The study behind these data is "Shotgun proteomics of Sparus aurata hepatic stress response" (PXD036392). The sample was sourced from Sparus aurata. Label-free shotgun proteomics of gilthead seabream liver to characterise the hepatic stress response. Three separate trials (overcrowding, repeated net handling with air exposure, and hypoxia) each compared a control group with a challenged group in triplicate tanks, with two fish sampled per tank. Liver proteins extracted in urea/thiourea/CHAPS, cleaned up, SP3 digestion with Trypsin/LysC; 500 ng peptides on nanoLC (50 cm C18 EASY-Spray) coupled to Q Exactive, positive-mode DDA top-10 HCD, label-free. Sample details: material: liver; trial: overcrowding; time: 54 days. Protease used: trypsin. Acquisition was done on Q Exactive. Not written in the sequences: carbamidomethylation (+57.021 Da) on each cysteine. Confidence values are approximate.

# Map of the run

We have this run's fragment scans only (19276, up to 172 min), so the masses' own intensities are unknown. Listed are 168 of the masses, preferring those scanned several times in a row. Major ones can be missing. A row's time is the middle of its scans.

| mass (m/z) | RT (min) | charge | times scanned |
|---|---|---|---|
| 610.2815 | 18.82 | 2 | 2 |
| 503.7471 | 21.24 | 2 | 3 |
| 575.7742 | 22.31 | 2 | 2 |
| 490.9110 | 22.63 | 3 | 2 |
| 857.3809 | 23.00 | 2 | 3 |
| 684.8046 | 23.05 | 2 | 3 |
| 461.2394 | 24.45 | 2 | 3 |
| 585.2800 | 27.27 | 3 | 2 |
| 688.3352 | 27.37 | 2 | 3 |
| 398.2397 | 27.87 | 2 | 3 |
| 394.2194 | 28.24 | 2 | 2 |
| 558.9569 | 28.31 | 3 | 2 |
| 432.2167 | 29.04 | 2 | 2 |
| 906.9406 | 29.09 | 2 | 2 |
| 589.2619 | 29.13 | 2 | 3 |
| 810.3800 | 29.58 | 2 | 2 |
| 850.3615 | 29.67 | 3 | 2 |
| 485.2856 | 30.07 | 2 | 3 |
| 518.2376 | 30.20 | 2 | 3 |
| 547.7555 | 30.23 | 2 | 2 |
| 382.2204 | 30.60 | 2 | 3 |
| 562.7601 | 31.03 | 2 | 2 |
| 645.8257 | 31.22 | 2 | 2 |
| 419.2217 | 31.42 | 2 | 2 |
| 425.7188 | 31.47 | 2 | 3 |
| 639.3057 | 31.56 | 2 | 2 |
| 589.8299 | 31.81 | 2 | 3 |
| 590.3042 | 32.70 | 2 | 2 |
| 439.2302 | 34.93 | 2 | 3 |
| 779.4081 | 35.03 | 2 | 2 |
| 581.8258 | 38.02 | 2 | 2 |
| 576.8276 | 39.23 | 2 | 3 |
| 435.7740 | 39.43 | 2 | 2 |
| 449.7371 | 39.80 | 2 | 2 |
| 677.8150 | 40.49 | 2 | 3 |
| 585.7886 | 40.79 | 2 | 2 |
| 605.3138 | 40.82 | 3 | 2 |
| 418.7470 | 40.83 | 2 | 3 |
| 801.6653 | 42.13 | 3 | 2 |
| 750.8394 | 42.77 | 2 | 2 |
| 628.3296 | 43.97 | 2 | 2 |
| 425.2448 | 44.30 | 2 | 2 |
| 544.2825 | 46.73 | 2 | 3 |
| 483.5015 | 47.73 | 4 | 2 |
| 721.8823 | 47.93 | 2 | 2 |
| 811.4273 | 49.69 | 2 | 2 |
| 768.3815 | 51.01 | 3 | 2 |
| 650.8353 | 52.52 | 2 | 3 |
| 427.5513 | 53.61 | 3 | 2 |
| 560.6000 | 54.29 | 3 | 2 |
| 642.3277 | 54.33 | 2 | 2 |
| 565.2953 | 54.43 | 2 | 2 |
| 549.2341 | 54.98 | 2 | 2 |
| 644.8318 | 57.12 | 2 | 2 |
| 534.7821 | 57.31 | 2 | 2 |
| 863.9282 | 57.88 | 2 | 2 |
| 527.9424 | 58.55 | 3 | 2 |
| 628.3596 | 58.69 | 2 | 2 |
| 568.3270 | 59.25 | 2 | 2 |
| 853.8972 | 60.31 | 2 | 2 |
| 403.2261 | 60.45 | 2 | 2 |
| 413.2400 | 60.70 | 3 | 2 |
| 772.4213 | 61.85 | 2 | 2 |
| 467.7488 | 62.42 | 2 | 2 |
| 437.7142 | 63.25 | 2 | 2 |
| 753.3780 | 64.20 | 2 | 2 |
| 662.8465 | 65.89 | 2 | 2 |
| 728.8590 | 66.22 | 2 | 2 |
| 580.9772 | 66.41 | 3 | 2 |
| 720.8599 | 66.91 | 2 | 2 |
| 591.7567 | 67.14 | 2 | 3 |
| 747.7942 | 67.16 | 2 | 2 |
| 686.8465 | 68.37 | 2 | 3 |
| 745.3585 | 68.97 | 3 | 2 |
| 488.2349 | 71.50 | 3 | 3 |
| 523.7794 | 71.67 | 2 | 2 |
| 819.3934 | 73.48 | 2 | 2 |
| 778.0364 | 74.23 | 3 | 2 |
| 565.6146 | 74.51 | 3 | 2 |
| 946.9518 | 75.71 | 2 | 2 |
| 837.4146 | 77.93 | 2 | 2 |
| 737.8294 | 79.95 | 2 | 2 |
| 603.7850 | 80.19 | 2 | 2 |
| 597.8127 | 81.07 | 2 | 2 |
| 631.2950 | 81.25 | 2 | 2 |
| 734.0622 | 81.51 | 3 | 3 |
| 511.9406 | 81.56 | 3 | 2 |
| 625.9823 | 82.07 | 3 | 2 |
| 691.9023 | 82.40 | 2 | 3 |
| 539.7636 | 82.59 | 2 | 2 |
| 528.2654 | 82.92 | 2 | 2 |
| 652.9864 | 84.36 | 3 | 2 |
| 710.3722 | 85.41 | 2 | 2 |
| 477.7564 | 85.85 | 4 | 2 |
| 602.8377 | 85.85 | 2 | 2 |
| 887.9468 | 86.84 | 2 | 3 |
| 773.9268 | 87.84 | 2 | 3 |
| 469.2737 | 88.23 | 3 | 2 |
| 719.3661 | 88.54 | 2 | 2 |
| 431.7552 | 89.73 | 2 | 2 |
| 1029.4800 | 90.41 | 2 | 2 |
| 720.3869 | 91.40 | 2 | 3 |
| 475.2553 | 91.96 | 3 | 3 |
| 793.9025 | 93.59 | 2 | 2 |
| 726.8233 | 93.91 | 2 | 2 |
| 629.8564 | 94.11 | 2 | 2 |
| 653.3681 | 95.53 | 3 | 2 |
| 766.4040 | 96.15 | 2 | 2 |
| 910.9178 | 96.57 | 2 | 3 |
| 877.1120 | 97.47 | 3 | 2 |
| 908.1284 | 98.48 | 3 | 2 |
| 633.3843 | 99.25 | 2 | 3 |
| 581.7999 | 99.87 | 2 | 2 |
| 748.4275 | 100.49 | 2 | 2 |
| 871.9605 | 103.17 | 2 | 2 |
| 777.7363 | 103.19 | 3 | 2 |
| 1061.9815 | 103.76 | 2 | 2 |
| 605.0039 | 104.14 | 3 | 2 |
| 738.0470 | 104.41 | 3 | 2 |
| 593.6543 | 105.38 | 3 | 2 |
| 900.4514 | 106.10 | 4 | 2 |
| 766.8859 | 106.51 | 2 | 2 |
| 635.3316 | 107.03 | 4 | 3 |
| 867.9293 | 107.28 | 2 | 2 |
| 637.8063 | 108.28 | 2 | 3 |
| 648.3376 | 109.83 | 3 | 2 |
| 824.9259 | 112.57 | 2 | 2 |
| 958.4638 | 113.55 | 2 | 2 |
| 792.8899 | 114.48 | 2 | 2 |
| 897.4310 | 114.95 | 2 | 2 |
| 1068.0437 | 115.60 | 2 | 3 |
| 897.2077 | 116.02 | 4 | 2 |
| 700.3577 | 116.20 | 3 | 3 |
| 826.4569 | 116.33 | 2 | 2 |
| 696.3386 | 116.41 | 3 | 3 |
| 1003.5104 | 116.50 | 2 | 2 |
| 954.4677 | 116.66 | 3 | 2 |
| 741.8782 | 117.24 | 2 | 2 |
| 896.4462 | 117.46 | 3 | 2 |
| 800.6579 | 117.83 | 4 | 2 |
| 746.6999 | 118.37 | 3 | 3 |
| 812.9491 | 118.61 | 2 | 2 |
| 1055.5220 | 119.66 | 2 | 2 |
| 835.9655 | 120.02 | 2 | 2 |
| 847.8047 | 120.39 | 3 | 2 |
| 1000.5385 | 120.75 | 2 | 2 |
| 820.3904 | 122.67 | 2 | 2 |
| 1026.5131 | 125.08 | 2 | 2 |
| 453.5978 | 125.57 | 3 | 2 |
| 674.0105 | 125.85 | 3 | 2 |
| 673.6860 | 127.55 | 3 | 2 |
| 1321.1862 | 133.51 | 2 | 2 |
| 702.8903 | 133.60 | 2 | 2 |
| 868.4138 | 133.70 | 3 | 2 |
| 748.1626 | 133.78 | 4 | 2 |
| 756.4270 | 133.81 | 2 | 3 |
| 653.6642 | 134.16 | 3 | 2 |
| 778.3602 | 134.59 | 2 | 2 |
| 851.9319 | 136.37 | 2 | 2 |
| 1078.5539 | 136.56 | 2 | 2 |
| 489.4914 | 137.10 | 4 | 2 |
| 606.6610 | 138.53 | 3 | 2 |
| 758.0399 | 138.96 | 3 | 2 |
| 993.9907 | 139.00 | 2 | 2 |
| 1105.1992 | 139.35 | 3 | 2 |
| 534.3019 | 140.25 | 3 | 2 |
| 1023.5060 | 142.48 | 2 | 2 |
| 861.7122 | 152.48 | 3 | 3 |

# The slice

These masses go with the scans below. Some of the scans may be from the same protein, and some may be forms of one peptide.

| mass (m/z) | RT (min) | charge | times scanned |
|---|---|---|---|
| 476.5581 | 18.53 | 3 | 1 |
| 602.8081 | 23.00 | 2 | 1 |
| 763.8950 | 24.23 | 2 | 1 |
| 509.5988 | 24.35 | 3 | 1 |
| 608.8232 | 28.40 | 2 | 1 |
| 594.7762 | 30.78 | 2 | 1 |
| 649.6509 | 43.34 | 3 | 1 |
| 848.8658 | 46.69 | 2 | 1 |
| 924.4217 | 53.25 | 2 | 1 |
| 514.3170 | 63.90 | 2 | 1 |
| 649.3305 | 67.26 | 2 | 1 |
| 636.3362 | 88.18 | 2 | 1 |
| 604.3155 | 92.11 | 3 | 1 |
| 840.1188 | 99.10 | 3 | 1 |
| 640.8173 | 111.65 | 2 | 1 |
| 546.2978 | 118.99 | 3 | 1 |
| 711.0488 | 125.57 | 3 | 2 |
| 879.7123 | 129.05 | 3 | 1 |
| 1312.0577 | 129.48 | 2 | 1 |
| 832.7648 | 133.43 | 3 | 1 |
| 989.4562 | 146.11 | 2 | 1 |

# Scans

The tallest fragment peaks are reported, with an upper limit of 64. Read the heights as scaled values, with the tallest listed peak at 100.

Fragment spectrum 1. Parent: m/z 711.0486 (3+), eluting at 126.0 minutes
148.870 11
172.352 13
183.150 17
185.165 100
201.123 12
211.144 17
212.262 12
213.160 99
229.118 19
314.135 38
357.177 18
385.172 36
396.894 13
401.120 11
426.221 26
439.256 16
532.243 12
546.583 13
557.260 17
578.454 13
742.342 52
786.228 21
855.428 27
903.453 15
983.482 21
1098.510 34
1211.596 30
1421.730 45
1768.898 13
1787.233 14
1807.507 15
Suggested sequence: IVLPTDAPILDQINAMHNR (0.99)
Protein: Beta-ureidopropionase (UPB1, A0A671XIF1)
Peak annotations: y3 426.221 | y4 557.260 | y6 742.342 | y7 855.428 | y8 983.482 | y9 1098.510 | y10 1211.596 | y12 1421.730 | y16^2 903.453 | b2 213.160 | a2 185.165 | int LP-CO 183.150 | int LD-CO 201.123 | int LP 211.144 | int LD 229.118 | int PTD 314.135 | int LDQ 357.177 | int PTDA 385.172 | int PILD 439.256

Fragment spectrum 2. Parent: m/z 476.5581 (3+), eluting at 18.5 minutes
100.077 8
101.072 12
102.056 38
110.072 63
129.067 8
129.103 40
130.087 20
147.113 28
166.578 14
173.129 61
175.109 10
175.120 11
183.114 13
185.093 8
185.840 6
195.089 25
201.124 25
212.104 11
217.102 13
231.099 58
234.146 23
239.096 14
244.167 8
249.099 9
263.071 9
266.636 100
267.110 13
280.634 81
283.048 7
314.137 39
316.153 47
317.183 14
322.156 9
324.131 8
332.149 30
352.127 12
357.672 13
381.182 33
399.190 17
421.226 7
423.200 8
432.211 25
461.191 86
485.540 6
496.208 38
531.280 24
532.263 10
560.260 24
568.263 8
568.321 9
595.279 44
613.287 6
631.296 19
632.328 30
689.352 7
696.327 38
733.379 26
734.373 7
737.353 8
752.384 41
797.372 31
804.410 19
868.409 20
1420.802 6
Suggested sequence: KSESQSSSSNTGTK (0.60); alternatively something unlisted (0.40)
Protein: DNA-dependent metalloprotease SPRTN (sprtn, A0A671VK46), if the peptide is right
Peak annotations: y1 147.113 | y9 868.409 | b4 432.211 | b5 560.260 | b5^2 280.634 | y1-H2O 129.103 | y1-NH3 130.087 | a3 317.183 | immonium Q 101.072 | immonium E 102.056

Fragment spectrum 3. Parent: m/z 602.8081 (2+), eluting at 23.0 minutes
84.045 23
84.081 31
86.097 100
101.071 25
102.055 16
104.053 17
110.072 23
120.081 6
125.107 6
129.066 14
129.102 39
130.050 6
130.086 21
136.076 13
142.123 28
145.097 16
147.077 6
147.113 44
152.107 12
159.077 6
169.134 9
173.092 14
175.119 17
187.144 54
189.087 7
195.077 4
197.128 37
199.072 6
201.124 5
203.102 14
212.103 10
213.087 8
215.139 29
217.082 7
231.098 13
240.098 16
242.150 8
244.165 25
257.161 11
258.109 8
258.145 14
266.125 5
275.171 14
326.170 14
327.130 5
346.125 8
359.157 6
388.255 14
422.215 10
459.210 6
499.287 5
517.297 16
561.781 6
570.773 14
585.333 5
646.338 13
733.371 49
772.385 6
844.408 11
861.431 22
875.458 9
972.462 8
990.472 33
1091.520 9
Suggested sequence: LTEQSEELQK (0.99)
Protein: Ig-like domain-containing protein (A0A671TNM7)
Peak annotations: y1 147.113 | y2 275.171 | y3 388.255 | y4 517.297 | y5 646.338 | y6 733.371 | y7 861.431 | y8 990.472 | y9 1091.520 | b2 215.139 | y1-H2O 129.102 | y1-NH3 130.086 | y2-H2O 257.161 | y2-NH3 258.145 | y4-H2O 499.287 | y7-NH3 844.408 | y7-H2O^2 422.215 | y8-H2O 972.462 | b2-H2O 197.128 | b3-H2O 326.170 | a2 187.144 | int SE-CO 189.087 | int SE-H2O 199.072 | int TE-CO 203.102 | int TE-H2O 213.087 | int SE 217.082 | int TE 231.098 | int EQ-H2O 240.098 | int LQ 242.150 | int EQ 258.109 | int SEE 346.125 | int TEQ 359.157 | int SEEL 459.210 | immonium E-H2O 84.045 | immonium K-NH3 84.081 | immonium L/I 86.097 | immonium Q 101.071 | immonium E 102.055

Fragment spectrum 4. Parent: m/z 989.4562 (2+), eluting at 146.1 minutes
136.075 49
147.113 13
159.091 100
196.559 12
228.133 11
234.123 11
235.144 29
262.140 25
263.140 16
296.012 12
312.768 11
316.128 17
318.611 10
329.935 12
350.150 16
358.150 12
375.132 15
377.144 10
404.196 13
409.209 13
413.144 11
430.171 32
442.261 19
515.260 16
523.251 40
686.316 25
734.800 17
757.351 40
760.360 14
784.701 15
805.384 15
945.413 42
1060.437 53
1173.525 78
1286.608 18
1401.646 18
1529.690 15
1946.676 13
Suggested sequence: VYWENIIDGMAYNFDK (0.99)
Protein: Metalloendopeptidase (LOC115580127, A0A671UHR6)
Peak annotations: y1 147.113 | y2 262.140 | y3 409.209 | y4 523.251 | y5 686.316 | y6 757.351 | y8 945.413 | y9 1060.437 | y10 1173.525 | y11 1286.608 | y13 1529.690 | b2 263.140 | b6 805.384 | a2 235.144 | int NI 228.133 | int WE 316.128 | int YW 350.150 | int DGMA 375.132 | int NFD 377.144 | int WEN 430.171 | immonium Y 136.075 | immonium W 159.091

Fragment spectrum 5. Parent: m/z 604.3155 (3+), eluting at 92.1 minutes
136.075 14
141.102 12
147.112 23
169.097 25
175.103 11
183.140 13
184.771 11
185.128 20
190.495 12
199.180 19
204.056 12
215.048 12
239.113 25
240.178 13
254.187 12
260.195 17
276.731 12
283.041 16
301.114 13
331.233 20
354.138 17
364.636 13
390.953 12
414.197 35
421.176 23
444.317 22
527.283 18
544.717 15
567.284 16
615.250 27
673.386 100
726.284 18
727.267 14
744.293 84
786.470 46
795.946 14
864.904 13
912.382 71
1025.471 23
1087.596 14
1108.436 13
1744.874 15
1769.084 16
Suggested sequence: THDFNEPALIGGDIAIK (0.99)
Protein: Metalloendopeptidase (LOC115580127, A0A671UHR6)
Peak annotations: y1 147.112 | y2 260.195 | y3 331.233 | y4 444.317 | y7 673.386 | y8 786.470 | b2 239.113 | b3 354.138 | b5 615.250 | b6 744.293 | b7^2 421.176 | b8 912.382 | b9 1025.471 | b6-H2O 726.284 | b6-NH3 727.267 | int PA-CO 141.102 | int PA 169.097 | int AL 185.128

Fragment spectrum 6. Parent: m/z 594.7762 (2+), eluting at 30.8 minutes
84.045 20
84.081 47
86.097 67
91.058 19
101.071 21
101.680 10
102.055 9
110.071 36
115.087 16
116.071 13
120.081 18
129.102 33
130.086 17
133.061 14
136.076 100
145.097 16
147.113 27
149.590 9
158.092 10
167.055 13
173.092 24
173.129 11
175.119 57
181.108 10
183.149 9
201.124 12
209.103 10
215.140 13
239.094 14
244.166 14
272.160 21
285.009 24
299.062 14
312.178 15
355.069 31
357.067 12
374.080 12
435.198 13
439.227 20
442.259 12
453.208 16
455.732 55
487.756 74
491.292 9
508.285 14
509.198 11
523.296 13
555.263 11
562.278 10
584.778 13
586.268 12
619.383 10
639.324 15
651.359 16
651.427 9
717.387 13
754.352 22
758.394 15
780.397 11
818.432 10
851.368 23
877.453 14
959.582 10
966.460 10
Suggested sequence: YDRDMVAYR (0.99)
Protein: High mobility group protein B2 (hmgb2b, A0A671UKL0)
Peak annotations: y1 175.119 | y4 508.285 | y5 639.324 | y6 754.352 | y7^2 455.732 | b3 435.198 | b7 851.368 | y1-NH3 158.092 | immonium Y 136.076

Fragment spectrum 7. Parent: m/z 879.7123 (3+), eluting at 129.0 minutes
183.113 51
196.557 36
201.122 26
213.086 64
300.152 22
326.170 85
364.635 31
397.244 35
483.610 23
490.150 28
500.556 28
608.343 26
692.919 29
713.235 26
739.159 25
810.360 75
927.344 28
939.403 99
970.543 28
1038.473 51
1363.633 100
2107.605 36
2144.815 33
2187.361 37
Suggested sequence: EEIAEEEDDDVPDLVENFDEASK (0.60); alternatively something unlisted (0.40)
Protein: a variant or close relative of Transcription factor BTF3 (btf3l4, A0A671V1W6), if the peptide is right
Peak annotations: y7 810.360 | y8 939.403 | y9 1038.473 | y12 1363.633 | b8-H2O 927.344 | int PDL 326.170

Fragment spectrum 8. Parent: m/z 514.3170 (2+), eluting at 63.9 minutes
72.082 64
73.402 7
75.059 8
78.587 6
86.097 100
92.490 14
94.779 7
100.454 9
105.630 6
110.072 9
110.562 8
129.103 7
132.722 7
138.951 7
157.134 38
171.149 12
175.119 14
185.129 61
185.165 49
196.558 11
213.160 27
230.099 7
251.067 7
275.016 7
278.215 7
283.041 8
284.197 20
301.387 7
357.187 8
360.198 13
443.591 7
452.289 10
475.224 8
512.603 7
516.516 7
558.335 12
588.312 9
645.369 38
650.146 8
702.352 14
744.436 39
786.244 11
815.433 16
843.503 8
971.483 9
Suggested sequence: ALVVSALAQR (0.99)
Protein: Mitochondrial amidoxime reducing component 1 (marc1, A0A671WUN7)
Peak annotations: y1 175.119 | y5 558.335 | y6 645.369 | y7 744.436 | y8 843.503 | b2 185.129 | b3 284.197 | y3-NH3 357.187 | b5-H2O 452.289 | a2 157.134 | immonium V 72.082 | immonium L/I 86.097
Probably mixed in: LVLNIDNAR, charge 2, m/z 514.30; its peaks: b2 213.160 | y3 360.198 | y4 475.224 | y5 588.312 | y6 702.352 | y7 815.433

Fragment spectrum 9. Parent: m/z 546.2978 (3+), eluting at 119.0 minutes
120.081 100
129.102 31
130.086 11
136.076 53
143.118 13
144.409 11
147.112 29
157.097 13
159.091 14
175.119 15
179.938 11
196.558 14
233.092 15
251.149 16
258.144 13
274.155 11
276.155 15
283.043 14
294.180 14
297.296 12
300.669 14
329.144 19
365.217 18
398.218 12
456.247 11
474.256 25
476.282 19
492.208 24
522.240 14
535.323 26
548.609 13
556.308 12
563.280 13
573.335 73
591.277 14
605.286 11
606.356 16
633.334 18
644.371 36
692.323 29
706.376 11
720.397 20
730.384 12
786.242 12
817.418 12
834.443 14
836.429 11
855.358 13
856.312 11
Suggested sequence: YGGVDVLVNNAGIAFK (0.90)
Protein: carbonyl reductase (NADPH) (K7P680)
Peak annotations: y1 147.112 | y2 294.180 | y3 365.217 | y5 535.323 | y6 606.356 | y7 720.397 | y8 834.443 | y11^2 573.335 | b5 492.208 | b6 591.277 | y1-H2O 129.102 | y1-NH3 130.086 | y8-NH3 817.418 | a6 563.280 | int GV 157.097 | int GGVD 329.144 | immonium F 120.081 | immonium Y 136.076

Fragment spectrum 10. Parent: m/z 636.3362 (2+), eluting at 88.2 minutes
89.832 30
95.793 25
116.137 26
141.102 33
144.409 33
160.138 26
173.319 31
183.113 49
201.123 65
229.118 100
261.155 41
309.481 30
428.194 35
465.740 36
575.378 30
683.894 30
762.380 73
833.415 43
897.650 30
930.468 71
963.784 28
Suggested sequence: IDIPAGAMLENK (0.90)
Protein: UTP--glucose-1-phosphate uridylyltransferase (UGP2, A0A671WT44)
Peak annotations: y2 261.155 | y7 762.380 | y8 833.415 | y9 930.468 | y9^2 465.740 | b2 229.118 | a2 201.123 | int PAGAM 428.194

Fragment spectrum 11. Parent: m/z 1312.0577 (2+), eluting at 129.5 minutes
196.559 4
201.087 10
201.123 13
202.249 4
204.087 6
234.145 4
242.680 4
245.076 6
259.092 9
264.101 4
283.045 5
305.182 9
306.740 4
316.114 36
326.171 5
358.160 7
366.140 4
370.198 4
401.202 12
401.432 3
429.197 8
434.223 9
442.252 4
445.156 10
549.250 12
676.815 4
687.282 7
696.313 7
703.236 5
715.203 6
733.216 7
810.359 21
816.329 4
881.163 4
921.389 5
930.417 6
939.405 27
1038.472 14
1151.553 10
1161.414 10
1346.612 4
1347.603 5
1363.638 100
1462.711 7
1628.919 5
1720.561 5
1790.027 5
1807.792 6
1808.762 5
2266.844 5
Suggested sequence: AEDIEEEDDDVPDLVENFDEASK (0.99)
Protein: Transcription factor BTF3 (btf3l4, A0A671V1W6)
Peak annotations: y2 234.145 | y3 305.182 | y4 434.223 | y5 549.250 | y6 696.313 | y7 810.359 | y8 939.405 | y9 1038.472 | y10 1151.553 | y12 1363.638 | y13 1462.711 | y16 1807.792 | b2 201.087 | b3 316.114 | b4 429.197 | b6 687.282 | b7 816.329 | b10 1161.414 | y8-H2O 921.389 | y12-NH3 1346.612 | a4 401.202 | int ED 245.076 | int EE 259.092 | int PDL 326.171 | int EDI 358.160 | int DDDV 445.156

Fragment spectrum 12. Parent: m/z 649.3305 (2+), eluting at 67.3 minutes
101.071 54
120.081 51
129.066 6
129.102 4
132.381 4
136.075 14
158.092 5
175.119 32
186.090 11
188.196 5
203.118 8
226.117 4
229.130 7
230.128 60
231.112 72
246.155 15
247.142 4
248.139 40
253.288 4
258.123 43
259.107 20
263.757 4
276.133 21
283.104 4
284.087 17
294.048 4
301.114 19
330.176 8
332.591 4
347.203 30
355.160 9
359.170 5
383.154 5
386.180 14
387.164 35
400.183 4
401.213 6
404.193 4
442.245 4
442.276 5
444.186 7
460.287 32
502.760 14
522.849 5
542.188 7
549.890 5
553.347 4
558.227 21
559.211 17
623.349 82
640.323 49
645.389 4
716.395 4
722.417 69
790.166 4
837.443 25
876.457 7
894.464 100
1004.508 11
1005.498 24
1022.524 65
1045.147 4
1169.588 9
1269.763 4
Suggested sequence: QFQGDVYLTAR (0.99)
Protein: carbonyl reductase (NADPH) (K7P680)
Peak annotations: y1 175.119 | y2 246.155 | y3 347.203 | y4 460.287 | y5 623.349 | y6 722.417 | y7 837.443 | y8 894.464 | y9 1022.524 | y10 1169.588 | b2 276.133 | b3 404.193 | y1-NH3 158.092 | y2-NH3 229.130 | y3-NH3 330.176 | y4-H2O 442.276 | y8-H2O 876.457 | y9-H2O 1004.508 | y9-NH3 1005.498 | y9-H2O^2 502.760 | b2-H2O 258.123 | b2-NH3 259.107 | b3-H2O 386.180 | b3-NH3 387.164 | b4-NH3 444.186 | b5-H2O 558.227 | b5-NH3 559.211 | a1 101.071 | a2 248.139 | p-H2O^2 640.323 | int QGD 301.114 | int QGDV 400.183 | immonium F 120.081 | immonium Y 136.075

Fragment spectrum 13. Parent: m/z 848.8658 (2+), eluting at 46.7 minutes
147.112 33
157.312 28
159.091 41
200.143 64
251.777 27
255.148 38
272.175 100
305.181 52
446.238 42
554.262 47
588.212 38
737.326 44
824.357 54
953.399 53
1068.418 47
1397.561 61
Suggested sequence: WLSNQDESSTDMQR (0.90)
Protein: trypsin (LOC115589972, A0A671UCY9)
Peak annotations: y6 737.326 | y7 824.357 | y8 953.399 | y9 1068.418 | y12 1397.561 | a2 272.175 | immonium W 159.091

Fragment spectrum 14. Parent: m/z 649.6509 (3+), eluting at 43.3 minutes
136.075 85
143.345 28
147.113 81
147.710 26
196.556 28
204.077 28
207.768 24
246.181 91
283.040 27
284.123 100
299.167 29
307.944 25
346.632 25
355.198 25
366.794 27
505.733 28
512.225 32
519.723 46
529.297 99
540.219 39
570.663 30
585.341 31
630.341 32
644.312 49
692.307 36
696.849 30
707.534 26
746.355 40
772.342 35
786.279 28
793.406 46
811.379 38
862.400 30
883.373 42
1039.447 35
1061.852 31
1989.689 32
Suggested sequence: QGAYHPYTHVYTPADVK (0.90)
Protein: Beta-hexosaminidase (HEXB, A0A671W3X0)
Peak annotations: y1 147.113 | y2 246.181 | y5 529.297 | y6 630.341 | y7 793.406 | b5-NH3 540.219 | b9-NH3^2 519.723 | int PAD 284.123 | immonium Y 136.075

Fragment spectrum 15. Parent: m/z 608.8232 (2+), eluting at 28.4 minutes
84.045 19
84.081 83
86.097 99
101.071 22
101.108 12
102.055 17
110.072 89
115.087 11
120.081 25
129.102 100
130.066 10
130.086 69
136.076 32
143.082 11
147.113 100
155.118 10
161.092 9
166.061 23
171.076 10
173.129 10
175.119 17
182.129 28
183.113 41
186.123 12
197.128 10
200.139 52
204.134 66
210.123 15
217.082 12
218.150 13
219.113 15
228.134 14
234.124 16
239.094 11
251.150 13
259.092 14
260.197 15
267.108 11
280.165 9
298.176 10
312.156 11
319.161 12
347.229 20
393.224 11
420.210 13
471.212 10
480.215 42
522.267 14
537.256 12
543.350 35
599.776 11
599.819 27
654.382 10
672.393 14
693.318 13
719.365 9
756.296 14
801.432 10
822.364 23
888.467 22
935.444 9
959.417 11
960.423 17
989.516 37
Suggested sequence: QVTSEEPVTVK (0.99)
Protein: Protein-glucosylgalactosylhydroxylysine glucosidase (PGGHG, A0A671WJK1)
Peak annotations: y1 147.113 | y3 347.229 | y5 543.350 | y6 672.393 | y7 801.432 | y8 888.467 | y9 989.516 | b2 228.134 | y1-H2O 129.102 | y1-NH3 130.086 | y6-H2O 654.382 | b2-H2O 210.123 | b3-NH3 312.156 | a1 101.071 | a2 200.139 | p-H2O^2 599.819 | int PVT-H2O 280.165 | int PVT 298.176 | immonium E-H2O 84.045 | immonium K-NH3 84.081 | immonium K 101.108 | immonium E 102.055
Probably mixed in: AAIHESWTDGK, charge 2, m/z 607.80; its peaks: b2 143.082 | y2 204.134 | y3 319.161 | b4 393.224 | y4 420.210 | b5 522.267 | y6 693.318 | y7 822.364 | y8 959.417

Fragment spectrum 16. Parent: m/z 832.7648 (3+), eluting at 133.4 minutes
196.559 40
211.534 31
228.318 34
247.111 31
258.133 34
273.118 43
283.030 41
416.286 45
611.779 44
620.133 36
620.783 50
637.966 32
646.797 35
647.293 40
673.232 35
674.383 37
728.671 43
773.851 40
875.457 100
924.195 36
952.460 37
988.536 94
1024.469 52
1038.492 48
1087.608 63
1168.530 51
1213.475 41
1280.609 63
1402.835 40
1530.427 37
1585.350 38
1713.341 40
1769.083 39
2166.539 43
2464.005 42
Suggested sequence: EELHDTLWNTAVVISNSGNVLGK (0.90)
Protein: Beta-ureidopropionase (UPB1, A0A671XIF1)
Peak annotations: y4 416.286 | y7 674.383 | y9 875.457 | y10 988.536 | y11 1087.608 | b8 1024.469 | b11-H2O^2 646.797 | b11-NH3^2 647.293

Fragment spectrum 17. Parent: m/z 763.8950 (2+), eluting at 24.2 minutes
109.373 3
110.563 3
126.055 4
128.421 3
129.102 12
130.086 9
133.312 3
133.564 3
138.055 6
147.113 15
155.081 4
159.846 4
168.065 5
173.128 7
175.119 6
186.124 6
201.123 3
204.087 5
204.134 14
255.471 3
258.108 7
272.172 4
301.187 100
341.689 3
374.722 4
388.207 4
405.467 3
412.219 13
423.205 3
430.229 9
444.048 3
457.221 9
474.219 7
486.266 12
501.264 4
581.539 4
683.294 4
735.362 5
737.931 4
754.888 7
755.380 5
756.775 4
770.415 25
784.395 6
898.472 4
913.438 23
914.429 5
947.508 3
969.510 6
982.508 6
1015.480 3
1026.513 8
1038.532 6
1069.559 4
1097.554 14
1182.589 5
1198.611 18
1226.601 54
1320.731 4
Suggested sequence: RVTEPSNEIAEPGK (0.99)
Protein: protein-glutamine gamma-glutamyltransferase (tgm2l, A0A671VEC6)
Peak annotations: y1 147.113 | y2 204.134 | y3 301.187 | y4 430.229 | y5 501.264 | b4 486.266 | b7 784.395 | b8 913.438 | b8^2 457.221 | b9 1026.513 | b10 1097.554 | b11 1226.601 | y1-H2O 129.102 | y1-NH3 130.086 | y2-H2O 186.124 | y4-H2O 412.219 | a10 1069.559 | a11 1198.611 | p-H2O^2 754.888 | p-NH3^2 755.380 | int PG 155.081 | int VT-CO 173.128 | int VT 201.123

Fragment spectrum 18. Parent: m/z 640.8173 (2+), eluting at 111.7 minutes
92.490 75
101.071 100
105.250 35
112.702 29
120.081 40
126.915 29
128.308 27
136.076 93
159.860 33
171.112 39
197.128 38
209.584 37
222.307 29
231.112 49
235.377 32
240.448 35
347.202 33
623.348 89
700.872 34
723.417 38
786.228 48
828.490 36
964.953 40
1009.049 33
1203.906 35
Suggested sequence: (pyro)-QFQGDVYLTAR (0.60); alternatively something unlisted (0.40)
Protein: carbonyl reductase (NADPH) (K7P680), if the peptide is right
Peak annotations: y3 347.202 | y5 623.348 | a2 231.112 | immonium Q 101.071 | immonium F 120.081 | immonium Y 136.076

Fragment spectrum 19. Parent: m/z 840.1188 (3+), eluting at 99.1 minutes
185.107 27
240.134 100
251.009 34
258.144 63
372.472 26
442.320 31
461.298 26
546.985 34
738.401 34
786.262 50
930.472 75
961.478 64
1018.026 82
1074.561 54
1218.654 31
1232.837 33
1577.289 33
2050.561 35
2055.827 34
Suggested sequence: GTVIIIANHGDRIDIPAGAMLENK (0.90)
Protein: UTP--glucose-1-phosphate uridylyltransferase (UGP2, A0A671WT44)
Peak annotations: y9 930.472 | y18^2 961.478 | y19^2 1018.026 | y20^2 1074.561 | b3 258.144 | b14^2 738.401 | b3-H2O 240.134

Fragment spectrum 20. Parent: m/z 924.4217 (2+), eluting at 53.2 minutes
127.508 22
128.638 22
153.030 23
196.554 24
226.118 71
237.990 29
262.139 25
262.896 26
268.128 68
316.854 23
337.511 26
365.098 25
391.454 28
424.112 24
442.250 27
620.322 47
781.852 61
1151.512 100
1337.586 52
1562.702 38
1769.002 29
Suggested sequence: PSTPQWSSNQDGSLTDK (0.90)
Protein: trypsin (LOC115589972, A0A671UCY9)
Peak annotations: y2 262.139 | y6 620.322 | y11 1151.512 | y12 1337.586 | y14 1562.702 | y14^2 781.852 | b3-H2O 268.128 | int PQ 226.118

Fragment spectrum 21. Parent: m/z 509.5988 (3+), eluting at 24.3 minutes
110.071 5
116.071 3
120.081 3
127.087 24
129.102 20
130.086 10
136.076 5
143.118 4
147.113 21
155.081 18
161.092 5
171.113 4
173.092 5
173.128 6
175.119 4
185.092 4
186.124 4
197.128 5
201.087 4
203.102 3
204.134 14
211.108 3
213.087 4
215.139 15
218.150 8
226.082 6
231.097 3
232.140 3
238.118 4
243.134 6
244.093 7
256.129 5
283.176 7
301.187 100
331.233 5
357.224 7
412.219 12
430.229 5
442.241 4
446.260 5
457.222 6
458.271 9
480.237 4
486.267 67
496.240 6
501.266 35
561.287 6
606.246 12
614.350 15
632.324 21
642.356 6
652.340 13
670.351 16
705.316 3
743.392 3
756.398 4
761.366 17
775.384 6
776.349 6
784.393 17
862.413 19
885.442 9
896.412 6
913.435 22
Same neutral mass as scan 17, in a different charge state and at about the same time. Recurring here: scan 17's b7, b8, b8^2, y1, y2, y3, y4 and y5.
Suggested sequence: RVTEPSNEIAEPGK (0.99)
Protein: protein-glutamine gamma-glutamyltransferase (tgm2l, A0A671VEC6)
Peak annotations: y1 147.113 | y2 204.134 | y3 301.187 | y4 430.229 | y5 501.266 | y6 614.350 | y7 743.392 | b3 357.224 | b4 486.267 | b6 670.351 | b7 784.393 | b8 913.435 | b8^2 457.222 | y1-H2O 129.102 | y1-NH3 130.086 | y2-H2O 186.124 | y3-H2O 283.176 | y4-H2O 412.219 | b2-NH3^2 120.081 | b6-H2O 652.340 | b8-NH3 896.412 | a4 458.271 | a6 642.356 | a7 756.398 | a8 885.442 | int AE-CO 173.092 | int PS 185.092 | int AE 201.087 | int TE-CO 203.102 | int TE-H2O 213.087 | int EI-CO 215.139 | int NE-H2O 226.082 | int TE 231.097 | int EI 243.134 | int NE 244.093
Probably mixed in: GPTEADDLAK, charge 2, m/z 508.75; its peaks: b2 155.081 | y2 218.150 | b3 256.129 | y3 331.233 | y4 446.260 | y5 561.287 | y6 632.324 | y7 761.366 | y8 862.413

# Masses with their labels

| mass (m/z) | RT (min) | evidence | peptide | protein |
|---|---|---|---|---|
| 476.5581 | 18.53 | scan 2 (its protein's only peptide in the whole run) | KSESQSSSSNTGTK (uncertain) | sprtn, if the peptide is right (rests on one peptide) |
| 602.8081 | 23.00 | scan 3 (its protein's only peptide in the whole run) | LTEQSEELQK | Ig-like domain-containing protein (A0A671TNM7) (rests on one peptide) |
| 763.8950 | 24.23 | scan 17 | RVTEPSNEIAEPGK | tgm2l |
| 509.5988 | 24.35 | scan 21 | RVTEPSNEIAEPGK | tgm2l |
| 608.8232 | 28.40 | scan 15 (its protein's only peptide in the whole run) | QVTSEEPVTVK | PGGHG (rests on one peptide) |
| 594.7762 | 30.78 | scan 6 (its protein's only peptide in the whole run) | YDRDMVAYR | hmgb2b (rests on one peptide) |
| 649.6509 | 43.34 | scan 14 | QGAYHPYTHVYTPADVK | HEXB |
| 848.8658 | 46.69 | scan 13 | WLSNQDESSTDMQR | trypsin (A0A671UCY9) |
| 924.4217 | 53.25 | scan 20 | PSTPQWSSNQDGSLTDK | trypsin (A0A671UCY9) |
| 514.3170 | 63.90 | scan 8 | ALVVSALAQR | marc1 |
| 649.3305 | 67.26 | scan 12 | QFQGDVYLTAR | carbonyl reductase (NADPH) (K7P680) |
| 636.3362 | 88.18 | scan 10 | IDIPAGAMLENK | UGP2 |
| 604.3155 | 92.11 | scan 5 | THDFNEPALIGGDIAIK | Metalloendopeptidase (A0A671UHR6) |
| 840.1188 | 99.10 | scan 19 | GTVIIIANHGDRIDIPAGAMLENK | UGP2 |
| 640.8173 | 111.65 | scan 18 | (pyro)-QFQGDVYLTAR (uncertain) | carbonyl reductase (NADPH) (K7P680), if the peptide is right |
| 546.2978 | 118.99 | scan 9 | YGGVDVLVNNAGIAFK | carbonyl reductase (NADPH) (K7P680) |
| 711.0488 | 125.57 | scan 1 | IVLPTDAPILDQINAMHNR | UPB1 |
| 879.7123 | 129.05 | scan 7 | EEIAEEEDDDVPDLVENFDEASK (uncertain) | a variant or close relative of btf3l4, if the peptide is right |
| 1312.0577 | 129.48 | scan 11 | AEDIEEEDDDVPDLVENFDEASK | btf3l4 |
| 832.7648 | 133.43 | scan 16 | EELHDTLWNTAVVISNSGNVLGK | UPB1 |
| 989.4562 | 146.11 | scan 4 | VYWENIIDGMAYNFDK | Metalloendopeptidase (A0A671UHR6) |

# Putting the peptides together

- Scans 1 and 16: 2 peptides of Beta-ureidopropionase (UPB1, A0A671XIF1). These scans cover residues 81-99 and 170-192 of its 383 residues.
- Scans 4 and 5: 2 peptides of Metalloendopeptidase (LOC115580127, A0A671UHR6). These scans cover residues 48-64 and 192-207 of its 268 residues.
- Scans 9 and 12: 2 peptides of carbonyl reductase (NADPH) (K7P680). These scans cover residues 26-36 and 79-94 of its 275 residues. Scan 18 may belong here too.
- Scans 10 and 19: 2 peptides of UTP--glucose-1-phosphate uridylyltransferase (UGP2, A0A671WT44). These scans cover residues 472-495 of its 506 residues.
- Scans 13 and 20: 2 peptides of trypsin (LOC115589972, A0A671UCY9). These scans cover residues 34-47 and 54-70 of its 738 residues.